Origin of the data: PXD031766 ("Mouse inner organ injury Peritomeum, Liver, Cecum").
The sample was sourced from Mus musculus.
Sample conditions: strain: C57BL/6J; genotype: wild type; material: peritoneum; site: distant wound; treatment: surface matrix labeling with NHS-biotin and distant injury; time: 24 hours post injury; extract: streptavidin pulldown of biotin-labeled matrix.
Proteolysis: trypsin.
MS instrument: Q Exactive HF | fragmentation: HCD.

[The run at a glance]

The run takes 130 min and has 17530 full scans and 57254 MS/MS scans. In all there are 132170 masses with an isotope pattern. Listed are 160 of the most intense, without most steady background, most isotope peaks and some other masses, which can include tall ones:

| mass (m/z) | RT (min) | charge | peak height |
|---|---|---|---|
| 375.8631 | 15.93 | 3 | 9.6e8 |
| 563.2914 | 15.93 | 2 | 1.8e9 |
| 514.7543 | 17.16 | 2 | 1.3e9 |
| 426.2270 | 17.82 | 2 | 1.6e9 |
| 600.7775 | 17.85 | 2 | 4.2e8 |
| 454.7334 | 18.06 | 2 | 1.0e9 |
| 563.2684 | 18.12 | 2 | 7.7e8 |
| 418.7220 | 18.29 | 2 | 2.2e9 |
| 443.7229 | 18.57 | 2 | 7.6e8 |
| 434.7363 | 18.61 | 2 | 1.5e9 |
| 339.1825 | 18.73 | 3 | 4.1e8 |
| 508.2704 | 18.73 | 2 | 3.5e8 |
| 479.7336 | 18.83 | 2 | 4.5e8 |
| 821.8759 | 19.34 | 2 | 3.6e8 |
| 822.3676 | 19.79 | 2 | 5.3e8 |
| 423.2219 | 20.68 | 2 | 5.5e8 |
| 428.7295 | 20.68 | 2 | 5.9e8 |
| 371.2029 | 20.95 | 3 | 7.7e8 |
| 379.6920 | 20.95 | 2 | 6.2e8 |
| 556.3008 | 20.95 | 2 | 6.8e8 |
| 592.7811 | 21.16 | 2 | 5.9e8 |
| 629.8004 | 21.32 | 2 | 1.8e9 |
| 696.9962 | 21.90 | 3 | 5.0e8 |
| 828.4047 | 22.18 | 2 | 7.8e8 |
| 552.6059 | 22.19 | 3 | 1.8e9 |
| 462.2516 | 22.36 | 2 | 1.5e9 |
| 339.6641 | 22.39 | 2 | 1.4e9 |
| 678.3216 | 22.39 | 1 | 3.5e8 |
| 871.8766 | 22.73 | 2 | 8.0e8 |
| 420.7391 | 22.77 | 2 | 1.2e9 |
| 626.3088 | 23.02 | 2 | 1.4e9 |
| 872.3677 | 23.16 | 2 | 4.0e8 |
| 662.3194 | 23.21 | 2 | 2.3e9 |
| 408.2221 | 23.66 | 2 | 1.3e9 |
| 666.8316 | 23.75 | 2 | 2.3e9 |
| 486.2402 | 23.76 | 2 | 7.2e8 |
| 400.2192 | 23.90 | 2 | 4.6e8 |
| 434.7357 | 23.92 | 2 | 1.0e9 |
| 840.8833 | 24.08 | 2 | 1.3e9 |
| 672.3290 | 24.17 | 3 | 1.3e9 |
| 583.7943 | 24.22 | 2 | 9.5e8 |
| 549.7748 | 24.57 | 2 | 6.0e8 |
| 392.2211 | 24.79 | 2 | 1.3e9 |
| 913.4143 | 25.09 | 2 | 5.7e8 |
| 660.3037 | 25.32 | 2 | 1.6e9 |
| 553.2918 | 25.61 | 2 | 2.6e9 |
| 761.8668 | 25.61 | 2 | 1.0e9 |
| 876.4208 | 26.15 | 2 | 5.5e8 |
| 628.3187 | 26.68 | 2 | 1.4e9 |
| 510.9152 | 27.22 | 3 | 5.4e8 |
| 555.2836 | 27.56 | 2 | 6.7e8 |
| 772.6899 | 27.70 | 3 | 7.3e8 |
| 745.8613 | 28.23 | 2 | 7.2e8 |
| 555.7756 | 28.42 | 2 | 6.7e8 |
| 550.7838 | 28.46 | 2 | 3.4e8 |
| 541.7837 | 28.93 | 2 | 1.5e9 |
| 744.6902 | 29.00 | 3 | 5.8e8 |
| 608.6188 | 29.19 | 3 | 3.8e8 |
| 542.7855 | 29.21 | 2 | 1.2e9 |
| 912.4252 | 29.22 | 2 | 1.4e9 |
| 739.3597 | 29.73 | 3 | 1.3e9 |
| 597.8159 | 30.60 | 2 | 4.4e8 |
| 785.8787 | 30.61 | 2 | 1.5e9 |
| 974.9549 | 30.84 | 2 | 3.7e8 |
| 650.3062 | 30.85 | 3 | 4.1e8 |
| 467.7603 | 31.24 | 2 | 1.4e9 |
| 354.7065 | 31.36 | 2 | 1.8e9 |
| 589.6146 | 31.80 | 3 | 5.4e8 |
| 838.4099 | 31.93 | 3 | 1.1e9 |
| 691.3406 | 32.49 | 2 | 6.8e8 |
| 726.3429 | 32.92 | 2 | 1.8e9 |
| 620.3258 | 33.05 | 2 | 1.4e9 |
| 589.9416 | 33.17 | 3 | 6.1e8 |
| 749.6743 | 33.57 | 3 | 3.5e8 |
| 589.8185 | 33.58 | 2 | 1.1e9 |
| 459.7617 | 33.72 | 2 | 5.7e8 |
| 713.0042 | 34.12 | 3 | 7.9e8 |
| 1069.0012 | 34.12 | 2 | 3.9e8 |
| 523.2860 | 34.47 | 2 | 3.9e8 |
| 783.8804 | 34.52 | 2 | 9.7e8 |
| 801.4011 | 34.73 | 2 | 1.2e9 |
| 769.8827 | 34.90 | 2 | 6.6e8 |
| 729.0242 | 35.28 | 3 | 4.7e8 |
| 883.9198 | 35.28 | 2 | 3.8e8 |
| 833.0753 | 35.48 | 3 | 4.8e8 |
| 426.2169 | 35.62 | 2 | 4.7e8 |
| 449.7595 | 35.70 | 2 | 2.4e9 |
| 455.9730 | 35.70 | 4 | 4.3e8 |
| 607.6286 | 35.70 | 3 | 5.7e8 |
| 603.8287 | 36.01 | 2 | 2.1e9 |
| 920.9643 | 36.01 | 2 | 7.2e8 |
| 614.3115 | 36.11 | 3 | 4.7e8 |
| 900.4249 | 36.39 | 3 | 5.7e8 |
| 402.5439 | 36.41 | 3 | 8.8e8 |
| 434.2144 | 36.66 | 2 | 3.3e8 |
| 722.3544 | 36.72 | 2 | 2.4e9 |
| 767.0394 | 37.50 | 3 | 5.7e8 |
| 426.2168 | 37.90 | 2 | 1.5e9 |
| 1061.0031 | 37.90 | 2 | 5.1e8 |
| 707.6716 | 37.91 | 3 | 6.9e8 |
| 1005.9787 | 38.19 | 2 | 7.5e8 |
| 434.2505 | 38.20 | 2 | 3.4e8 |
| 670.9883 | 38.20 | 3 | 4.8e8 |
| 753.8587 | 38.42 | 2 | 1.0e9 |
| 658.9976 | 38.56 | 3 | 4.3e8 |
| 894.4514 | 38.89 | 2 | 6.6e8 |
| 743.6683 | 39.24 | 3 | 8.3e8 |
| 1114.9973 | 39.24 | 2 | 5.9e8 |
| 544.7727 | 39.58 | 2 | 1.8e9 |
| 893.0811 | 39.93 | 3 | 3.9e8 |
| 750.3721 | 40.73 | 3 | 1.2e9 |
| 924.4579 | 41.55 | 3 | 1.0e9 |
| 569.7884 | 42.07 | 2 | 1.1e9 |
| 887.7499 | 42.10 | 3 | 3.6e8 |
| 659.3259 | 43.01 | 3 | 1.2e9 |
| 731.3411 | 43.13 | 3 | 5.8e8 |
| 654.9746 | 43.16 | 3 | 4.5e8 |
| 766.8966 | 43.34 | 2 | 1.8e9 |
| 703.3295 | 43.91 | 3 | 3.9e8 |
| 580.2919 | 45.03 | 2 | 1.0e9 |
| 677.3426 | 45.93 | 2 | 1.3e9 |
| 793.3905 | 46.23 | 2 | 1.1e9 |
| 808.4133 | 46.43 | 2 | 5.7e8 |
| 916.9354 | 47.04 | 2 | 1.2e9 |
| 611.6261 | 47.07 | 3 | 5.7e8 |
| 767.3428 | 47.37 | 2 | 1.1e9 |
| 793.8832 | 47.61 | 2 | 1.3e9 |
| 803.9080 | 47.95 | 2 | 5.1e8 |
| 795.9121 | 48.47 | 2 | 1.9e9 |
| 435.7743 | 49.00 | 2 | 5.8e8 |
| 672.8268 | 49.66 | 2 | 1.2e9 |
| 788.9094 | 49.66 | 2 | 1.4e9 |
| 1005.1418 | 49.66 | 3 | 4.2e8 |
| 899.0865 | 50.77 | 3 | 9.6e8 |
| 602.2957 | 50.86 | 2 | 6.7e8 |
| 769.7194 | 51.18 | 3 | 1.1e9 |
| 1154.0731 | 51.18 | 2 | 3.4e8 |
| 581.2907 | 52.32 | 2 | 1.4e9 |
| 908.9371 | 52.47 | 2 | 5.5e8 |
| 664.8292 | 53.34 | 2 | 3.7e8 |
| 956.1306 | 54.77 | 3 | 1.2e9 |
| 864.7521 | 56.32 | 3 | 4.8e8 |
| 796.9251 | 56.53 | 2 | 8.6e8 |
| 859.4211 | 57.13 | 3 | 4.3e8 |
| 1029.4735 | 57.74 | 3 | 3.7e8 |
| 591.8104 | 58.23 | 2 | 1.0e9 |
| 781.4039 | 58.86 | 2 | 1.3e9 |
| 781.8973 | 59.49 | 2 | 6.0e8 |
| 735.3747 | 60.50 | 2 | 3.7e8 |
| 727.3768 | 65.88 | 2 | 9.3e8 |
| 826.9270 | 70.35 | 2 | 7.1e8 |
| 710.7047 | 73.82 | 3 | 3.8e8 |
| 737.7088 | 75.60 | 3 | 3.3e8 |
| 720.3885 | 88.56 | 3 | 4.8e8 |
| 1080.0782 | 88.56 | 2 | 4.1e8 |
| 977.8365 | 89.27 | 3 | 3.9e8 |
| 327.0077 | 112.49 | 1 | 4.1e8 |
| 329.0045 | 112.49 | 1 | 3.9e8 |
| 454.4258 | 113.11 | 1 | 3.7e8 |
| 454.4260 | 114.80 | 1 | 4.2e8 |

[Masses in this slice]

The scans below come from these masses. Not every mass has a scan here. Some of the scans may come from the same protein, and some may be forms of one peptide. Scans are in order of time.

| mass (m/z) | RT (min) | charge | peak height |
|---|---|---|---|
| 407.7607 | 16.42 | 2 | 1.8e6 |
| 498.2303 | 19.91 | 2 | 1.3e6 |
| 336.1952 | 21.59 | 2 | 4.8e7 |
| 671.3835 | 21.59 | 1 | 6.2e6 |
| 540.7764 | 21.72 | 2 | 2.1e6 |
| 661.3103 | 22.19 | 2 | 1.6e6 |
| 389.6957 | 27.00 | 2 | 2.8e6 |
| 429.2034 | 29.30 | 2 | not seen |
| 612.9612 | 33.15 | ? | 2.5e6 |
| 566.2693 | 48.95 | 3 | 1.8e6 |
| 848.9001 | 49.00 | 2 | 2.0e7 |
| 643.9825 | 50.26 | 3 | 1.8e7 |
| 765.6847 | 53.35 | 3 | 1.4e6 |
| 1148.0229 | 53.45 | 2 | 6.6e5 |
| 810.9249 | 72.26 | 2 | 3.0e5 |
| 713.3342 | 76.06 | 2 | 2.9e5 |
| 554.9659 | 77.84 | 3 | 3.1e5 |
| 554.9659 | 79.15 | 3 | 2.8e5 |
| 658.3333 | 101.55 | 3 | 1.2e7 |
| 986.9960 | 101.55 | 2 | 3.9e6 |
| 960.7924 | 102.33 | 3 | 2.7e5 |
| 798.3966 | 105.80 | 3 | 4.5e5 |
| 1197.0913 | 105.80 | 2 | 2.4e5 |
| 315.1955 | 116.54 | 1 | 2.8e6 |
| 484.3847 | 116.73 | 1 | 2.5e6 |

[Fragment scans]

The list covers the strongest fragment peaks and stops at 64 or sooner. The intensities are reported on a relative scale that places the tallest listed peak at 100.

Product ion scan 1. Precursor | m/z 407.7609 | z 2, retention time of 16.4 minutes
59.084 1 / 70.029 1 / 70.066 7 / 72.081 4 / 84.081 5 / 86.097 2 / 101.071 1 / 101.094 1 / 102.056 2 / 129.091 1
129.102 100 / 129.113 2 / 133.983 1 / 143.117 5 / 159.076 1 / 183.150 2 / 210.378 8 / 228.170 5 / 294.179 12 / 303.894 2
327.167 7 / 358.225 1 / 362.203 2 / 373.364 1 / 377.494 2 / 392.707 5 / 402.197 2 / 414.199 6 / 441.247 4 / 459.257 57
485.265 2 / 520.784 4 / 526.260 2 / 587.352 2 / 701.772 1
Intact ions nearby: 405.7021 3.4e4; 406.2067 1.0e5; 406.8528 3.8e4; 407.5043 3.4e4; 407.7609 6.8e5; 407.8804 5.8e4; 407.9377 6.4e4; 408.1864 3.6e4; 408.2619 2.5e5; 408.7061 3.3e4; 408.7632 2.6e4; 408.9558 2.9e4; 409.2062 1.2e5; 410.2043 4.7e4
Candidate sequences: no peptide assigned

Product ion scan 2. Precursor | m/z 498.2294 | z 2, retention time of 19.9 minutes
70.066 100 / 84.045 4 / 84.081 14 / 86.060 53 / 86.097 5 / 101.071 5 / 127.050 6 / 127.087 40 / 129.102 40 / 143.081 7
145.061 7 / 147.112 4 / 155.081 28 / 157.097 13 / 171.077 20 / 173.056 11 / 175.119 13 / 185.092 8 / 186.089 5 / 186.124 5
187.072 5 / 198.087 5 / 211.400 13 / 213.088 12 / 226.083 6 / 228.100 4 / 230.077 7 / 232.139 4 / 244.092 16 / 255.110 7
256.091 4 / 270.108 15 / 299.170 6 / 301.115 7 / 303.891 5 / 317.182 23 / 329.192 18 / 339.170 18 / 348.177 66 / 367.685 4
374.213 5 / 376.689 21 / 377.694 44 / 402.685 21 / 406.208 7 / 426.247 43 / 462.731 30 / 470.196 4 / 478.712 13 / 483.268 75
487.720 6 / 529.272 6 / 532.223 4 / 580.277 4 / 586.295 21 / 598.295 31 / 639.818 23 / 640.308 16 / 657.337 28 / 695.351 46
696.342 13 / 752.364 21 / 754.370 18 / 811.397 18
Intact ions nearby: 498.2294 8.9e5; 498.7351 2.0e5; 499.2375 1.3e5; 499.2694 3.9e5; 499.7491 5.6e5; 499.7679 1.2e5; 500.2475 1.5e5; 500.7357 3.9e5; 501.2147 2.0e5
Candidate sequences:
- GDAGPDGPPGR - 99%
Protein: Collagen type V alpha 3 chain (Col5a3, Q9JLI2)
Ion assignments: imm P (70.066), y5 (483.268), y7++ (348.177), y7 (695.351), y4 (426.247), int GP-CO (127.087), y6 (598.295), int GP (155.081), y8 (752.364), y8++ (376.689), y7-H2O++ (339.170), y3 (329.192), b3 (244.092), int GPD (270.108), y1 (175.119), int PD (213.088), b2 (173.056), int PD-CO (185.092), a2 (145.061), b4 (301.115), b3-H2O (226.083), int DA (187.072), y2 (232.139), y6-H2O (580.277), y8-H2O++ (367.685)

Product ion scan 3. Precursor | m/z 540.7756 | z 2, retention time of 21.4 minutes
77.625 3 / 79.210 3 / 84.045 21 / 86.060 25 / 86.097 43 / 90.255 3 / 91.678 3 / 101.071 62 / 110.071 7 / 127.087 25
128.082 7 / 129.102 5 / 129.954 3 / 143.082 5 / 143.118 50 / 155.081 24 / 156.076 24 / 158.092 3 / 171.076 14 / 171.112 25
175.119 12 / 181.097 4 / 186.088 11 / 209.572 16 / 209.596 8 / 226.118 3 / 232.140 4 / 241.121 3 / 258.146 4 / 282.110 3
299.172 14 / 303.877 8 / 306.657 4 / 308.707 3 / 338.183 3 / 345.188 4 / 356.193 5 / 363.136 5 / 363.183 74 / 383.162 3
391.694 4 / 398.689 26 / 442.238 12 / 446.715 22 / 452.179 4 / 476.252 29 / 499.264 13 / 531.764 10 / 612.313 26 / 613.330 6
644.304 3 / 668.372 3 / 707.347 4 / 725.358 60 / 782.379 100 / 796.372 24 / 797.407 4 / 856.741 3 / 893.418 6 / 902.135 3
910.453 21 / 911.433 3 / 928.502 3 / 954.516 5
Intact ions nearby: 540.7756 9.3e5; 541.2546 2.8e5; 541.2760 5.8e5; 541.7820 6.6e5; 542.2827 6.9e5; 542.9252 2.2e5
Candidate sequences:
- GLQGP[+15.9949]P[+15.9949]GPP[+15.9949]GR - 75%
- another sequence or form - 25%
Protein: Collagen type V alpha 3 chain (Col5a3, Q9JLI2), if the peptide is right
Ion assignments: y8 (782.379), y7++ (363.183), imm Q (101.071), y7 (725.358), a2 (143.118), imm L/I (86.097), y6 (612.313), int GP-CO (127.087), b2 (171.112), int GP (155.081), imm Q-NH3 (84.045), y9 (910.453), b3 (299.172), int GP[+15.9949] (171.076), y5 (499.264), y4 (442.238), y1 (175.119), int QG (186.088), precursor-H2O++ (531.764), y9-NH3 (893.418), b4 (356.193), int GP[+15.9949]-CO (143.082), y6++ (306.657), y8++ (391.694), y3 (345.188), y2 (232.140), b4-H2O (338.183), y1-NH3 (158.092)

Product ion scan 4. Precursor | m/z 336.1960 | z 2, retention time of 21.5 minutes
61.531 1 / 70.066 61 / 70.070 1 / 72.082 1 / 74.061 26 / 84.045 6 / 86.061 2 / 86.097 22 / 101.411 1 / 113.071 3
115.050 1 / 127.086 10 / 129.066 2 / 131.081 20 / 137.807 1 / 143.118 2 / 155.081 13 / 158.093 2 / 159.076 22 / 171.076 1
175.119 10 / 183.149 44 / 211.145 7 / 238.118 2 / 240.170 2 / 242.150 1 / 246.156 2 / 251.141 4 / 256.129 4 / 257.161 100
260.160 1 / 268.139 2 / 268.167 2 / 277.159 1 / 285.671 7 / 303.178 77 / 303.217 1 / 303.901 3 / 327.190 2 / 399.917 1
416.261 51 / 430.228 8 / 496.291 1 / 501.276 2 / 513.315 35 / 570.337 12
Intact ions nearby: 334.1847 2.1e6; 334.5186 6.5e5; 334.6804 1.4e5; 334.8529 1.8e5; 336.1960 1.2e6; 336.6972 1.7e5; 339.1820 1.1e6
Candidate sequences:
- TGPIGAR - 99%
Protein: Collagen type V alpha 3 chain (Col5a3, Q9JLI2)
Ion assignments: y5++ (257.161), y3 (303.178), imm P (70.066), y4 (416.261), int PI-CO (183.149), y5 (513.315), a1 (74.061), imm L/I (86.097), b2 (159.076), a2 (131.081), int GP (155.081), y6 (570.337), y1 (175.119), int GP-CO (127.086), y6++ (285.671), int PI (211.145), b3 (256.129), b3-H2O (238.118), y2 (246.156), y1-NH3 (158.093), int GPI (268.167), precursor-H2O++ (327.190), int GA (129.066), y5-NH3 (496.291), int IGA (242.150), y6-NH3++ (277.159)

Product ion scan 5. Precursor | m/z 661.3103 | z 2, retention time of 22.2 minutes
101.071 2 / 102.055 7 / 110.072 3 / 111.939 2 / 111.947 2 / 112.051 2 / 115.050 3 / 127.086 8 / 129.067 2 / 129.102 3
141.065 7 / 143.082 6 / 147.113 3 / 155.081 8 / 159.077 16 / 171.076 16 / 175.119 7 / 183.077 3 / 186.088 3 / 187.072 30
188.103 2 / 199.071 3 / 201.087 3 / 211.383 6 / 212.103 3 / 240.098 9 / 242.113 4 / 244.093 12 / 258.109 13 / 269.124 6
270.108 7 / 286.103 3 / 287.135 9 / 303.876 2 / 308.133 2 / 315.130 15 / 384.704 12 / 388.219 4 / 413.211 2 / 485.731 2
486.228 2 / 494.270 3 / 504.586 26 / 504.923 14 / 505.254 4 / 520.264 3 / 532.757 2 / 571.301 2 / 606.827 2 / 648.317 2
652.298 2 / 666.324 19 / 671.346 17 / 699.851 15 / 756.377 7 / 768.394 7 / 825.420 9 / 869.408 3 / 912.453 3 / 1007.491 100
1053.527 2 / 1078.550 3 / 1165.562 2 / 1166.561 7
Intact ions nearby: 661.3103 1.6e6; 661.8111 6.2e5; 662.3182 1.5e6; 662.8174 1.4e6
Candidate sequences: unidentified

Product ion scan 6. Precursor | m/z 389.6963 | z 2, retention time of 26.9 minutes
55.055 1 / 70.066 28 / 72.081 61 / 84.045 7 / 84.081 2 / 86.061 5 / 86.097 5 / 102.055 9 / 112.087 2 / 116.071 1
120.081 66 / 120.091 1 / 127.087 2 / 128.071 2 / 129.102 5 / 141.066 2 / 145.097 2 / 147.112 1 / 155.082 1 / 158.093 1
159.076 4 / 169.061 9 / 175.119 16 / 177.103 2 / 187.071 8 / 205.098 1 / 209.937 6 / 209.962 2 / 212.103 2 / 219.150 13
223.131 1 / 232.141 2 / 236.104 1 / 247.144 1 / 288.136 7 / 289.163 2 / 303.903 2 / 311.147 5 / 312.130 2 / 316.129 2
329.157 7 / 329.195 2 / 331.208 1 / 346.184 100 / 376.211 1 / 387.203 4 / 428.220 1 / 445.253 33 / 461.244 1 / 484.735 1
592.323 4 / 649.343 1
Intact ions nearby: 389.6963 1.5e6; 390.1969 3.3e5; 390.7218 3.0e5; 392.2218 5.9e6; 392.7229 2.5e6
Candidate sequences:
- EGFVGNR - 99%
Protein: Laminin subunit gamma-1 (Lamc1, P02468)
Ion assignments: y3 (346.184), imm F (120.081), imm V (72.081), y4 (445.253), y1 (175.119), int FV-CO (219.150), a1 (102.055), b2-H2O (169.061), b2 (187.071), imm E-H2O (84.045), y3-NH3 (329.157), a2 (159.076), y5 (592.323), int GF-CO (177.103), y2 (289.163), imm R-NH3 (112.087), b3-H2O (316.129), y6 (649.343), y1-NH3 (158.093), y4++ (223.131), int FV (247.144), int GF (205.098)

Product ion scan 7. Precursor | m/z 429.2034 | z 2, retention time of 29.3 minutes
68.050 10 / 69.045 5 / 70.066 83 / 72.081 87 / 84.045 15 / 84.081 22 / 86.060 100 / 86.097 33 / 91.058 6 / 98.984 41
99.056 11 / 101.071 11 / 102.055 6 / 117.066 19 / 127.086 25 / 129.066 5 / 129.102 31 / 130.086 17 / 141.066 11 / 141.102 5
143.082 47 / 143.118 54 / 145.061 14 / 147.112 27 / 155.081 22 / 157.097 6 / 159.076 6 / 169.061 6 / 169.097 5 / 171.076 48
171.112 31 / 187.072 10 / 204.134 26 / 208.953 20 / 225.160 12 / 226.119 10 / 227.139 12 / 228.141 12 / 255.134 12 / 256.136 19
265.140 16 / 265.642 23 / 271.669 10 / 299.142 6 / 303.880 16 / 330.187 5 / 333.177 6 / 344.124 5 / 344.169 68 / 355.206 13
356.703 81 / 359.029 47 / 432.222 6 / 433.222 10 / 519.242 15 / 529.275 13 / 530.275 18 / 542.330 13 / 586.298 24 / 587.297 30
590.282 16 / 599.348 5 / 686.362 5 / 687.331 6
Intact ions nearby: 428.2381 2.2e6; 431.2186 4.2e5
Candidate sequences:
- GP[+15.9949]PGEAGEK - 45%
- another sequence or form - 55%
Protein: Collagen type V alpha 3 chain (Col5a3, Q9JLI2), if the peptide is right
Ion assignments: imm P (70.066), y7++ (344.169), b2 (171.076), a2 (143.082), y1-H2O (129.102), y1 (147.112), imm K-NH3 (84.081), y1-NH3 (130.086), y6 (590.282), imm E-H2O (84.045), y3 (333.177), y7 (687.331), imm E (102.055)

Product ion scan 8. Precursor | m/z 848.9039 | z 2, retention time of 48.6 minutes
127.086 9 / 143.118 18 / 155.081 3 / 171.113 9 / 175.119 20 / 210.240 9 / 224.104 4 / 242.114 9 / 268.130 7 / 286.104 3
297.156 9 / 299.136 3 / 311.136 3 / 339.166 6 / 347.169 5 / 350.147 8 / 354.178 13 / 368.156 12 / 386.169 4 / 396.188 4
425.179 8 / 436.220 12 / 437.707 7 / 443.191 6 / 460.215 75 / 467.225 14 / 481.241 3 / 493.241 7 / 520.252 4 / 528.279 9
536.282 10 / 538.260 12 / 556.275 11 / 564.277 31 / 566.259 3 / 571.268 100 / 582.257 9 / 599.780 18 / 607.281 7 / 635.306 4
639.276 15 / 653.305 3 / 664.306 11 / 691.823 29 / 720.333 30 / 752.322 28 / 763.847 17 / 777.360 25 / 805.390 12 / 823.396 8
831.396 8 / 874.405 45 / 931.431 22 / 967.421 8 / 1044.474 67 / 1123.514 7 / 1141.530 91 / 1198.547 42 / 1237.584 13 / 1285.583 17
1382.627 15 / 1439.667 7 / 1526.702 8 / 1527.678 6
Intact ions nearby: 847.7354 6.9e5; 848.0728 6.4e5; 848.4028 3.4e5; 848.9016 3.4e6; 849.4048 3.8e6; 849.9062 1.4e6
Candidate sequences:
- GISGPSGPP[+15.9949]GPP[+15.9949]GFP[+15.9949]GDR - 90%
Protein: Collagen type V alpha 3 chain (Col5a3, Q9JLI2)
Ion assignments: y11++ (571.268), y11 (1141.530), y4 (460.215), y10 (1044.474), y8 (874.405), y12 (1198.547), y15++ (720.333), y14++ (691.823), y7 (777.360), y9 (931.431), y1 (175.119), a2 (143.118), y12++ (599.780), y13 (1285.583), y16++ (763.847), y14 (1382.627), b14 (1237.584), b10-H2O (805.390), b7-H2O (538.260), b7 (556.275), y6 (664.306), b4-H2O (297.156), int SGP (242.114), b2 (171.113), int GP-CO (127.086), a7 (528.279), y16 (1526.702), b10 (823.396), y11-H2O (1123.514), int GPP[+15.9949] (268.130), y15 (1439.667), y5 (607.281), int PSGP (339.166), y4-NH3 (443.191), y3 (347.169), int SGP-H2O (224.104), int GP (155.081), b6-H2O (481.241), int GPSG (299.136), int P[+15.9949]GD (286.104)

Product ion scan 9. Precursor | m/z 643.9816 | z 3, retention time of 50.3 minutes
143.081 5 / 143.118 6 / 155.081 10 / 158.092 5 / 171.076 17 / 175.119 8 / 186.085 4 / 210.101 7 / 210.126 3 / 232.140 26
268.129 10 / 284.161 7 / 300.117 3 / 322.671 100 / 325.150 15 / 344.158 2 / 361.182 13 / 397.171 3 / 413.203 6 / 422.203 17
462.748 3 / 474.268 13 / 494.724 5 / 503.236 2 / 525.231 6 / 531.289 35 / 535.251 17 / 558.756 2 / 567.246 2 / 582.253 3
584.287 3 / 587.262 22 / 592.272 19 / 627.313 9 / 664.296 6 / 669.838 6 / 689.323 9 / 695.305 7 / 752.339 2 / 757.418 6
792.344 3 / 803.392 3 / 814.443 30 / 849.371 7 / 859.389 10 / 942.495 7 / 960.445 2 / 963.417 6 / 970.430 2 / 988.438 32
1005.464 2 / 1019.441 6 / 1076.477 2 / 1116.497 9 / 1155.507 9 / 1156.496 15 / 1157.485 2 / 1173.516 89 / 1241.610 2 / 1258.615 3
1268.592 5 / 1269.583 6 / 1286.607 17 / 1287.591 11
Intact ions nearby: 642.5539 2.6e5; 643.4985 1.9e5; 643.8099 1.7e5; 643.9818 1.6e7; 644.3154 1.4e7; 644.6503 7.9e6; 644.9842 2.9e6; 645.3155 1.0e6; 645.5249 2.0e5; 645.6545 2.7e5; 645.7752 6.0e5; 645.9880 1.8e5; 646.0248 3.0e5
Candidate sequences:
- GPP[+15.9949]GPP[+15.9949]GPP[+15.9949]GEQGLP[+15.9949]GIEGR - 65%
- GP[+15.9949]PGPP[+15.9949]GPP[+15.9949]GEQGLP[+15.9949]GIEGR - 5%
- another sequence or form - 30%
The fragments leave the site open.
Protein: Collagen type V alpha 3 chain (Col5a3, Q9JLI2), if the peptide is right
Ion assignments for the leading candidate: y6++ (322.671), b13 (1173.516), y5 (531.289), b11 (988.438), y8 (814.443), y2 (232.140), b7 (592.272), b14 (1286.607), int P[+15.9949]G (171.076), b5 (422.203), b6 (535.251), b13-NH3 (1156.496), b4 (325.150), y3 (361.182), y4 (474.268), b3 (268.129), b10 (859.389), b2 (155.081), b13-H2O (1155.507), y6-NH3 (627.313), b12 (1116.497), b8 (689.323), y1 (175.119), int GLP[+15.9949] (284.161), y9 (942.495), b14-NH3 (1269.583), int P[+15.9949]GIE (413.203), y13++ (669.838), int PP[+15.9949]GEQ (525.231), y7 (757.418), b14-H2O (1268.592), y1-NH3 (158.092), int P[+15.9949]G-CO (143.081), int QG (186.085), int PP[+15.9949]GEQG (582.253), int P[+15.9949]GE (300.117), int PP[+15.9949]GE (397.171), y16++ (803.392), y9-H2O++ (462.748), b11-H2O (970.430), y12 (1241.610), a11 (960.445), y3-NH3 (344.158)

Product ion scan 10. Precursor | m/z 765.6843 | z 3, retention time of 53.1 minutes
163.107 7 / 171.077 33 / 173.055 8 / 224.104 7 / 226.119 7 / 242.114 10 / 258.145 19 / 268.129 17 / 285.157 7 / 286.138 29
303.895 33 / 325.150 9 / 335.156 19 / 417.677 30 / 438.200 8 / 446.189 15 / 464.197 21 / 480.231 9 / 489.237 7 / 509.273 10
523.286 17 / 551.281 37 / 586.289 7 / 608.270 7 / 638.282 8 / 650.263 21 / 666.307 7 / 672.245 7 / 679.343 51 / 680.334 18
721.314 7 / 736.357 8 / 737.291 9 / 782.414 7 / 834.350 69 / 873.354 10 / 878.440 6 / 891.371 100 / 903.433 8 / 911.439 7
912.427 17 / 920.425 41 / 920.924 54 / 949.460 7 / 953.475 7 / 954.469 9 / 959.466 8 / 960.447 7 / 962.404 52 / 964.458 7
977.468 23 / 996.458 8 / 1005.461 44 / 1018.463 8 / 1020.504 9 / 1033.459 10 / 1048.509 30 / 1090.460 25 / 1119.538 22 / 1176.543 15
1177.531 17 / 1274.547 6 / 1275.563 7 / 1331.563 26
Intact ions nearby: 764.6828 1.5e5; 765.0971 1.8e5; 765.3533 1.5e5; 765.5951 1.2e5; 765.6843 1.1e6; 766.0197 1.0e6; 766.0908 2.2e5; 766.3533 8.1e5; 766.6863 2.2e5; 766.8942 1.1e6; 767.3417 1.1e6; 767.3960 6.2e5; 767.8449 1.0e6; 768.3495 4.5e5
Candidate sequences: unassigned

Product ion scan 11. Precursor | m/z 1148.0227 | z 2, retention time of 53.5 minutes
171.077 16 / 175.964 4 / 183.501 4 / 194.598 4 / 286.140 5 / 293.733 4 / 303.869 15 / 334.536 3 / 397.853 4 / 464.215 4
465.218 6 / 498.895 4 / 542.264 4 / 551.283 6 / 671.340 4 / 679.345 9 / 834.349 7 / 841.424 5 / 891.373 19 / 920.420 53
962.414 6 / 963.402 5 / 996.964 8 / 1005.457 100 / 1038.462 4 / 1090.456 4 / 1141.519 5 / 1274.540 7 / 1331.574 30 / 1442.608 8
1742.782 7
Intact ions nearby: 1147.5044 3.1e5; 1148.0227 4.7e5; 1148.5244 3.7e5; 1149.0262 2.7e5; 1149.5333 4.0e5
Candidate sequences:
- DGIP[+15.9949]GPP[+15.9949]GLQGPSGAAGP[+15.9949]SGEEGDK - 40%
- another sequence or form - 60%
Protein: Collagen type V alpha 3 chain (Col5a3, Q9JLI2), if the peptide is right
Ion assignments: y22++ (1005.457), y20++ (920.420), y15 (1331.574), y9 (891.373), int P[+15.9949]G (171.077), y16-NH3 (1442.608), y19 (1742.782), y8 (834.349), y14 (1274.540), y10 (962.414), int P[+15.9949]GPP[+15.9949]GL (551.283), b3 (286.140), y12 (1090.456)

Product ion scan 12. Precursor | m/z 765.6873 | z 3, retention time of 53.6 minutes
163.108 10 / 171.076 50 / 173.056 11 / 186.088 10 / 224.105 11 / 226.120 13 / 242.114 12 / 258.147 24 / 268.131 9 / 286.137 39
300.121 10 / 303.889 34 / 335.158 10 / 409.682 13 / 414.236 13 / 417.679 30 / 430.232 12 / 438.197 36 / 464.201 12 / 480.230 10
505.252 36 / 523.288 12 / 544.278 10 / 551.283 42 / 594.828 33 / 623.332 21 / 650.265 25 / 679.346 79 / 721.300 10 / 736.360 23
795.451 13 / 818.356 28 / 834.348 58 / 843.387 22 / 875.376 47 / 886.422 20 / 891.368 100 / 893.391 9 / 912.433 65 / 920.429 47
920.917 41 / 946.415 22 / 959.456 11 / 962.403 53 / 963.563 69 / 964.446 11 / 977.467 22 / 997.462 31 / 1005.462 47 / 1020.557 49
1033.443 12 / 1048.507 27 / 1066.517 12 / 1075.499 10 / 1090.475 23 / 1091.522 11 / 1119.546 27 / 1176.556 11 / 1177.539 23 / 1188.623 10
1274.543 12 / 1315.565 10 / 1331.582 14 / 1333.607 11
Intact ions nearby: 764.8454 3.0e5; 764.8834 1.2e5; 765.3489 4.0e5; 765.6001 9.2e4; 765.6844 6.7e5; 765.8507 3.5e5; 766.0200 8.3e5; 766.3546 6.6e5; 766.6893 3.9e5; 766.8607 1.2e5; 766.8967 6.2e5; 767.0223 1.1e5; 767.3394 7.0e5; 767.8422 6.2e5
Candidate sequences: unassigned

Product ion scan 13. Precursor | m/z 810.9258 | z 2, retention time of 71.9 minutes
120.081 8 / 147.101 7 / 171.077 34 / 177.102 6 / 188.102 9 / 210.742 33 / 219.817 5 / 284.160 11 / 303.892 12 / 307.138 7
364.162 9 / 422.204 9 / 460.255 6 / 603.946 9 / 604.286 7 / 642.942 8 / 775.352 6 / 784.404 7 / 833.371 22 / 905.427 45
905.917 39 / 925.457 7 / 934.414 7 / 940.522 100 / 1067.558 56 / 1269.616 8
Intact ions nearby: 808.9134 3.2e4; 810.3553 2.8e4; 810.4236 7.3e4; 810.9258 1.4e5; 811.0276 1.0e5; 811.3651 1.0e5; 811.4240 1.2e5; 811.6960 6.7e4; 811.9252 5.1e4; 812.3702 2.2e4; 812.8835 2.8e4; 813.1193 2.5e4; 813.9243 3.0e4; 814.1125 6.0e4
Candidate sequences: no peptide assigned

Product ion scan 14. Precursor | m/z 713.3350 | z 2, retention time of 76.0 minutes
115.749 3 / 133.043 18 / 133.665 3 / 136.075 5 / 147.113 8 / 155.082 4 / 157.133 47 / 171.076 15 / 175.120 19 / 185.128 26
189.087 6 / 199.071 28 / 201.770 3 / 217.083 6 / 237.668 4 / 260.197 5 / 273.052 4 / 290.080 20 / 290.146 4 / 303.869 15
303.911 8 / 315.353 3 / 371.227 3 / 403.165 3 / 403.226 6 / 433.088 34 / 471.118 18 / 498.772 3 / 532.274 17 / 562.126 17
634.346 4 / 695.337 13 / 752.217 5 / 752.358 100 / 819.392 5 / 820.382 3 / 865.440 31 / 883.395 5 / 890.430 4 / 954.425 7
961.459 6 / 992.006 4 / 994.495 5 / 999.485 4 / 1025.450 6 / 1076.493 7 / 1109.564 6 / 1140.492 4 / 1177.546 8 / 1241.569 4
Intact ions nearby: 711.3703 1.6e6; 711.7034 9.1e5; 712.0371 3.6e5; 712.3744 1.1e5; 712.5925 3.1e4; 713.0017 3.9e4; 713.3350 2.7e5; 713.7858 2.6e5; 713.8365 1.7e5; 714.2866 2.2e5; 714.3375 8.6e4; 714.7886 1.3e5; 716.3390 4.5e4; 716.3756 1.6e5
Candidate sequences:
- AITDAAMM[+31.9898]AEELK - 65%
- AITDAAM[+31.9898]MAEELK - 20%
- another sequence or form - 15%
The fragments leave the site open.
Protein: Myosin-4 (Myh4, Q5SX39) (or a close relative)
Ion assignments for the leading candidate: y6 (752.358), a2 (157.133), b2 (185.128), y1 (147.113), y8 (954.425), y9 (1025.450), y2 (260.197), y7 (883.395), y10 (1140.492), y3-H2O (371.227)

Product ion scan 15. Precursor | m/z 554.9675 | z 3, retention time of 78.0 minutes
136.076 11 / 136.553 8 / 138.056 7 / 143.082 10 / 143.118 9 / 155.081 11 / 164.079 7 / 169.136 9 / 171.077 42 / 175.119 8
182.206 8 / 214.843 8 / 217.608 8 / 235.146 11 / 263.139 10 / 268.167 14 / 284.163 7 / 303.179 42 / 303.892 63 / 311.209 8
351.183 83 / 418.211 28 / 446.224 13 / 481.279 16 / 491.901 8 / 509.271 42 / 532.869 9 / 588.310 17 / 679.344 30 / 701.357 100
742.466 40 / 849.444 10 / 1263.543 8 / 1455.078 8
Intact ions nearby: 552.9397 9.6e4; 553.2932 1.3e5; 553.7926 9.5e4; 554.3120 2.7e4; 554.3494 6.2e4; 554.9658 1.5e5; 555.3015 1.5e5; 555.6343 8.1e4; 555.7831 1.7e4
Candidate sequences:
- GLP[+15.9949]GPAGLP[+15.9949]GIP[+15.9949]GIDGAR - 35%
- another sequence or form - 65%
Protein: Collagen type V alpha 3 chain (Col5a3, Q9JLI2), if the peptide is right
Ion assignments: y7 (701.357), y7++ (351.183), y3 (303.179), b6 (509.271), int P[+15.9949]G (171.077), y4 (418.211), y6 (588.310), a6 (481.279), int GP (155.081), int P[+15.9949]G-CO (143.082), b10 (849.444), a2 (143.118), y1 (175.119), b3 (284.163)

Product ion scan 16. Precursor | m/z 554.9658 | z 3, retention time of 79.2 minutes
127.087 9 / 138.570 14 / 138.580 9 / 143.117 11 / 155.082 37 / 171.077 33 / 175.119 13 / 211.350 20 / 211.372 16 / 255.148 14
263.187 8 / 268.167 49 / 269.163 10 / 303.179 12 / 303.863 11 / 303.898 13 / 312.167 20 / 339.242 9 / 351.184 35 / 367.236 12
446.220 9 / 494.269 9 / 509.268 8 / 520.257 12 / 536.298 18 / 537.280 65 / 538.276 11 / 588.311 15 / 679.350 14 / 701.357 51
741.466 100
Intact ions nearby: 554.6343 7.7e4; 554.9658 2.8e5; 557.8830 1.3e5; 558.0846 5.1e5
Candidate sequences:
- GLP[+15.9949]GPAGLP[+15.9949]GIP[+15.9949]GIDGAR - 35%
- another sequence or form - 65%
Protein: Collagen type V alpha 3 chain (Col5a3, Q9JLI2), if the peptide is right
Ion assignments: y7 (701.357), y7++ (351.184), y6 (588.311), y1 (175.119), y3 (303.179), a2 (143.117), b6 (509.268)

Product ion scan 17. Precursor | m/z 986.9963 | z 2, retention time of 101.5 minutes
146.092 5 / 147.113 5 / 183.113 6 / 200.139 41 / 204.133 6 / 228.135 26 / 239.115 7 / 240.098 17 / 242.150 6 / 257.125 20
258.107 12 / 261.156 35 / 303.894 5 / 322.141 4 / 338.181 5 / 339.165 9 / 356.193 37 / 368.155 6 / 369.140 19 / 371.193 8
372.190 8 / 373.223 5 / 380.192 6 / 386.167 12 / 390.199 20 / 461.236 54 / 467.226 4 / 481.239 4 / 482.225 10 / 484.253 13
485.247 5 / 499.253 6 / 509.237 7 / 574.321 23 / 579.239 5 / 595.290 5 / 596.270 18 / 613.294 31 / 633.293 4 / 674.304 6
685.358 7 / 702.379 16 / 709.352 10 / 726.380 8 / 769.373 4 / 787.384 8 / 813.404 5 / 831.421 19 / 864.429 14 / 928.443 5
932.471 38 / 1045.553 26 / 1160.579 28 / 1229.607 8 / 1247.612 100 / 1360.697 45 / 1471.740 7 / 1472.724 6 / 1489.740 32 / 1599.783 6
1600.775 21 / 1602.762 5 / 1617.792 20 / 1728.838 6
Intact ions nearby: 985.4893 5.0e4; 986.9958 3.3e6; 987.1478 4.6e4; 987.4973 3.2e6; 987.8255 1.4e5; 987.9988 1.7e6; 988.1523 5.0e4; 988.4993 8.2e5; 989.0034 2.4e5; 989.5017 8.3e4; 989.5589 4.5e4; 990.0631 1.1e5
Candidate sequences:
- NLQQEISDLTEQIAEGGK - 99%
Protein: Myosin-4 (Myh4, Q5SX39) (or a close relative)
Ion assignments: y12 (1247.612), y5 (461.236), y13 (1360.697), a2 (200.139), y9 (932.471), b3 (356.193), y3 (261.156), y14 (1489.740), b5 (613.294), y11 (1160.579), y10 (1045.553), b2 (228.135), y6 (574.321), y15-NH3 (1600.775), int QQ (257.125), y15 (1617.792), y4 (390.199), y8 (831.421), b5-NH3 (596.270), int QE-H2O (240.098), y7 (702.379), y16-H2O++ (864.429), b4 (484.253), int QQE (386.167), int QE (258.107), b6-NH3 (709.352), b3-NH3 (339.165), b6 (726.380), y12-H2O (1229.607), int QEI (371.193), y4-H2O (372.190), y7-NH3 (685.358), y14-H2O (1471.740), int QQE-H2O (368.155), int LQQE (499.253), y14-NH3 (1472.724), int LQ (242.150), y16-NH3 (1728.838), y15-H2O (1599.783), y2 (204.133), b3-H2O (338.181), b7 (813.404), b8 (928.443), y1 (147.113), b5-H2O (595.290), b4-NH3 (467.226)

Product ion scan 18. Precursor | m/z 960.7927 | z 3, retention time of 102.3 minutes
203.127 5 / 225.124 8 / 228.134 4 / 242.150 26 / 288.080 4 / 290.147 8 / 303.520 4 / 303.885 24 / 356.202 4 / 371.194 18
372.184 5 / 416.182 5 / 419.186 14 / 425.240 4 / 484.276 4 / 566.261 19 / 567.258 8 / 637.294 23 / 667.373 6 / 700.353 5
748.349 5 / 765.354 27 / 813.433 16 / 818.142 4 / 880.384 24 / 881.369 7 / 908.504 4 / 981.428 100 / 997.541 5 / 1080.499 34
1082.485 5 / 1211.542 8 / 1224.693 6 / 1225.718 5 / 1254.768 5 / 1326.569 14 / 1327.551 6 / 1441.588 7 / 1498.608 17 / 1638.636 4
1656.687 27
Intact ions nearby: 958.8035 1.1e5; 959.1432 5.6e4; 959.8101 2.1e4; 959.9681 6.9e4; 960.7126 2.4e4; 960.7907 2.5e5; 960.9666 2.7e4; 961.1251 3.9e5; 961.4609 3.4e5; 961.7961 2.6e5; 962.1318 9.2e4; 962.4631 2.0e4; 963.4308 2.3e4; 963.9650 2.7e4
Candidate sequences:
- LQELESLIANLGTGDDMVTDQAFEDR - 99%
Protein: Laminin subunit gamma-1 (Lamc1, P02468)
Ion assignments: y8 (981.428), y9 (1080.499), y6 (765.354), y15 (1656.687), b2 (242.150), y7 (880.384), y5 (637.294), y4 (566.261), b3 (371.194), y13 (1498.608), b7 (813.433), y3 (419.186), y11 (1326.569), y10 (1211.542), b2-NH3 (225.124), y2 (290.147), y12 (1441.588), b11 (1224.693), b9 (997.541), y20-NH3++ (1082.485), b6 (700.353), b4 (484.276), b8-H2O (908.504), int NL (228.134)

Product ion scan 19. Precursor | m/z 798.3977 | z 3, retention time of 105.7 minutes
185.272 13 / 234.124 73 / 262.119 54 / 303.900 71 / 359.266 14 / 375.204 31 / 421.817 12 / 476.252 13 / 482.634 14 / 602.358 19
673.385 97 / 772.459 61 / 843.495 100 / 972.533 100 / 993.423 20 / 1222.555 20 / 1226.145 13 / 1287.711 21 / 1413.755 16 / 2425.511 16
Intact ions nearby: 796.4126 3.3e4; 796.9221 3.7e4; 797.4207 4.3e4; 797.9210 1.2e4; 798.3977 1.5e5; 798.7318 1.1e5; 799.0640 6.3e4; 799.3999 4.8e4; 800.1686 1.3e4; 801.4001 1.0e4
Candidate sequences:
- NFLTEDSADLDSIEAVANEVLK - 90%
Protein: Laminin subunit beta-1 (Lamb1, P02469)
Ion assignments: y9 (972.533), y8 (843.495), y6 (673.385), a2 (234.124), y7 (772.459), b2 (262.119), b3 (375.204), b9 (993.423), y5 (602.358), y3 (359.266), b4 (476.252)

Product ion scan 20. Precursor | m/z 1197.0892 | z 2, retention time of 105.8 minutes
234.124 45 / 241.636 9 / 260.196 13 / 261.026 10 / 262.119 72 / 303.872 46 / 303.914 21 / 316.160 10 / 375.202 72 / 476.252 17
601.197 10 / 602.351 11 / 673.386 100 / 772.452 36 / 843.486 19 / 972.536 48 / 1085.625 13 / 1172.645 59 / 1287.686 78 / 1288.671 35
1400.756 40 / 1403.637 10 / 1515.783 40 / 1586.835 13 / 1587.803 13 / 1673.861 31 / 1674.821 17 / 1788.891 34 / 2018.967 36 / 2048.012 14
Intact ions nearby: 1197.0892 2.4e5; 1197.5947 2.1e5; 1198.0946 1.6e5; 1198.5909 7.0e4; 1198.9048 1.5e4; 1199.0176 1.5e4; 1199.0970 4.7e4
The same neutral mass as scan 19, in a different charge state and at about the same time. The peaks in common include that scan's b2, b3, b4, y5, y6, y7, y8 and y9.
Candidate sequences:
- NFLTEDSADLDSIEAVANEVLK - 99%
Protein: Laminin subunit beta-1 (Lamb1, P02469)
Ion assignments: y6 (673.386), y12 (1287.686), b3 (375.202), b2 (262.119), y11 (1172.645), y9 (972.536), a2 (234.124), y14 (1515.783), y13 (1400.756), y19 (2018.967), y7 (772.452), y17 (1788.891), y16 (1673.861), y8 (843.486), b4 (476.252), y15 (1586.835), y2 (260.196), y10 (1085.625), y5 (602.351), b13-H2O (1403.637)

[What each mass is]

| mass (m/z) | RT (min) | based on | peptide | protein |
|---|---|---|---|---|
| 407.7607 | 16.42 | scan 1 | unlabelled | - |
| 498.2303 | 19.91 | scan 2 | GDAGPDGPPGR | Col5a3 |
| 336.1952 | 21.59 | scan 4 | TGPIGAR | Col5a3 |
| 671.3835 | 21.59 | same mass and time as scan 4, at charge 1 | TGPIGAR | Col5a3 |
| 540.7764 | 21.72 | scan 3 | GLQGP[+15.9949]P[+15.9949]GPP[+15.9949]GR (uncertain) | Col5a3, if the peptide is right |
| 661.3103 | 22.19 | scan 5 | unlabelled | - |
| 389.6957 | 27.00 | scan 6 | EGFVGNR | Lamc1 |
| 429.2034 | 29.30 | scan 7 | GP[+15.9949]PGEAGEK (only a guess) | Col5a3, if the peptide is right |
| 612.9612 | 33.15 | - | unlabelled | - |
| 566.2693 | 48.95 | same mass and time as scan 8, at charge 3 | GISGPSGPP[+15.9949]GPP[+15.9949]GFP[+15.9949]GDR | Col5a3 |
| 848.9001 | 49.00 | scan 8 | GISGPSGPP[+15.9949]GPP[+15.9949]GFP[+15.9949]GDR | Col5a3 |
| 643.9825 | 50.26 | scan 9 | GPP[+15.9949]GPP[+15.9949]GPP[+15.9949]GEQGLP[+15.9949]GIEGR (uncertain) | Col5a3, if the peptide is right |
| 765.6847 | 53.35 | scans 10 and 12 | unlabelled | - |
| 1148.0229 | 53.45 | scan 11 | DGIP[+15.9949]GPP[+15.9949]GLQGPSGAAGP[+15.9949]SGEEGDK (only a guess) | Col5a3, if the peptide is right |
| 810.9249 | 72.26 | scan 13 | unlabelled | - |
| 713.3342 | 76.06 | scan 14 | AITDAAMM[+31.9898]AEELK (site uncertain) | Myh4 (or a close relative) |
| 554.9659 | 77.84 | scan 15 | GLP[+15.9949]GPAGLP[+15.9949]GIP[+15.9949]GIDGAR (only a guess) | Col5a3, if the peptide is right |
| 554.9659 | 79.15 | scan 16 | GLP[+15.9949]GPAGLP[+15.9949]GIP[+15.9949]GIDGAR (only a guess) | Col5a3, if the peptide is right |
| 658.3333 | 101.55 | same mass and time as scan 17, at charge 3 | NLQQEISDLTEQIAEGGK | Myh4 (or a close relative) |
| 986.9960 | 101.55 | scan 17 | NLQQEISDLTEQIAEGGK | Myh4 (or a close relative) |
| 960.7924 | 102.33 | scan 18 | LQELESLIANLGTGDDMVTDQAFEDR | Lamc1 |
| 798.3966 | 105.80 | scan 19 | NFLTEDSADLDSIEAVANEVLK | Lamb1 |
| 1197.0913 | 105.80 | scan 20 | NFLTEDSADLDSIEAVANEVLK | Lamb1 |
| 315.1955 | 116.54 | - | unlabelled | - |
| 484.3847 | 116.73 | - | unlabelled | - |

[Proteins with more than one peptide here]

- Scans 2, 4 and 8: 3 peptides of Collagen type V alpha 3 chain (Col5a3, Q9JLI2). These scans cover residues 400-417 and 1330-1347 of its 1739 residues. Scans 3, 7, 9, 11, 15 and 16 may belong here too.
- Scans 6 and 18: 2 peptides of Laminin subunit gamma-1 (Lamc1, P02468). These scans cover residues 1003-1009 and 1047-1072 of its 1607 residues.
- Scans 14 and 17: 2 peptides of Myosin-4 (Myh4, Q5SX39). These scans cover residues 1508-1525 and 1762-1774 of its 1939 residues. Each could also come from a close relative.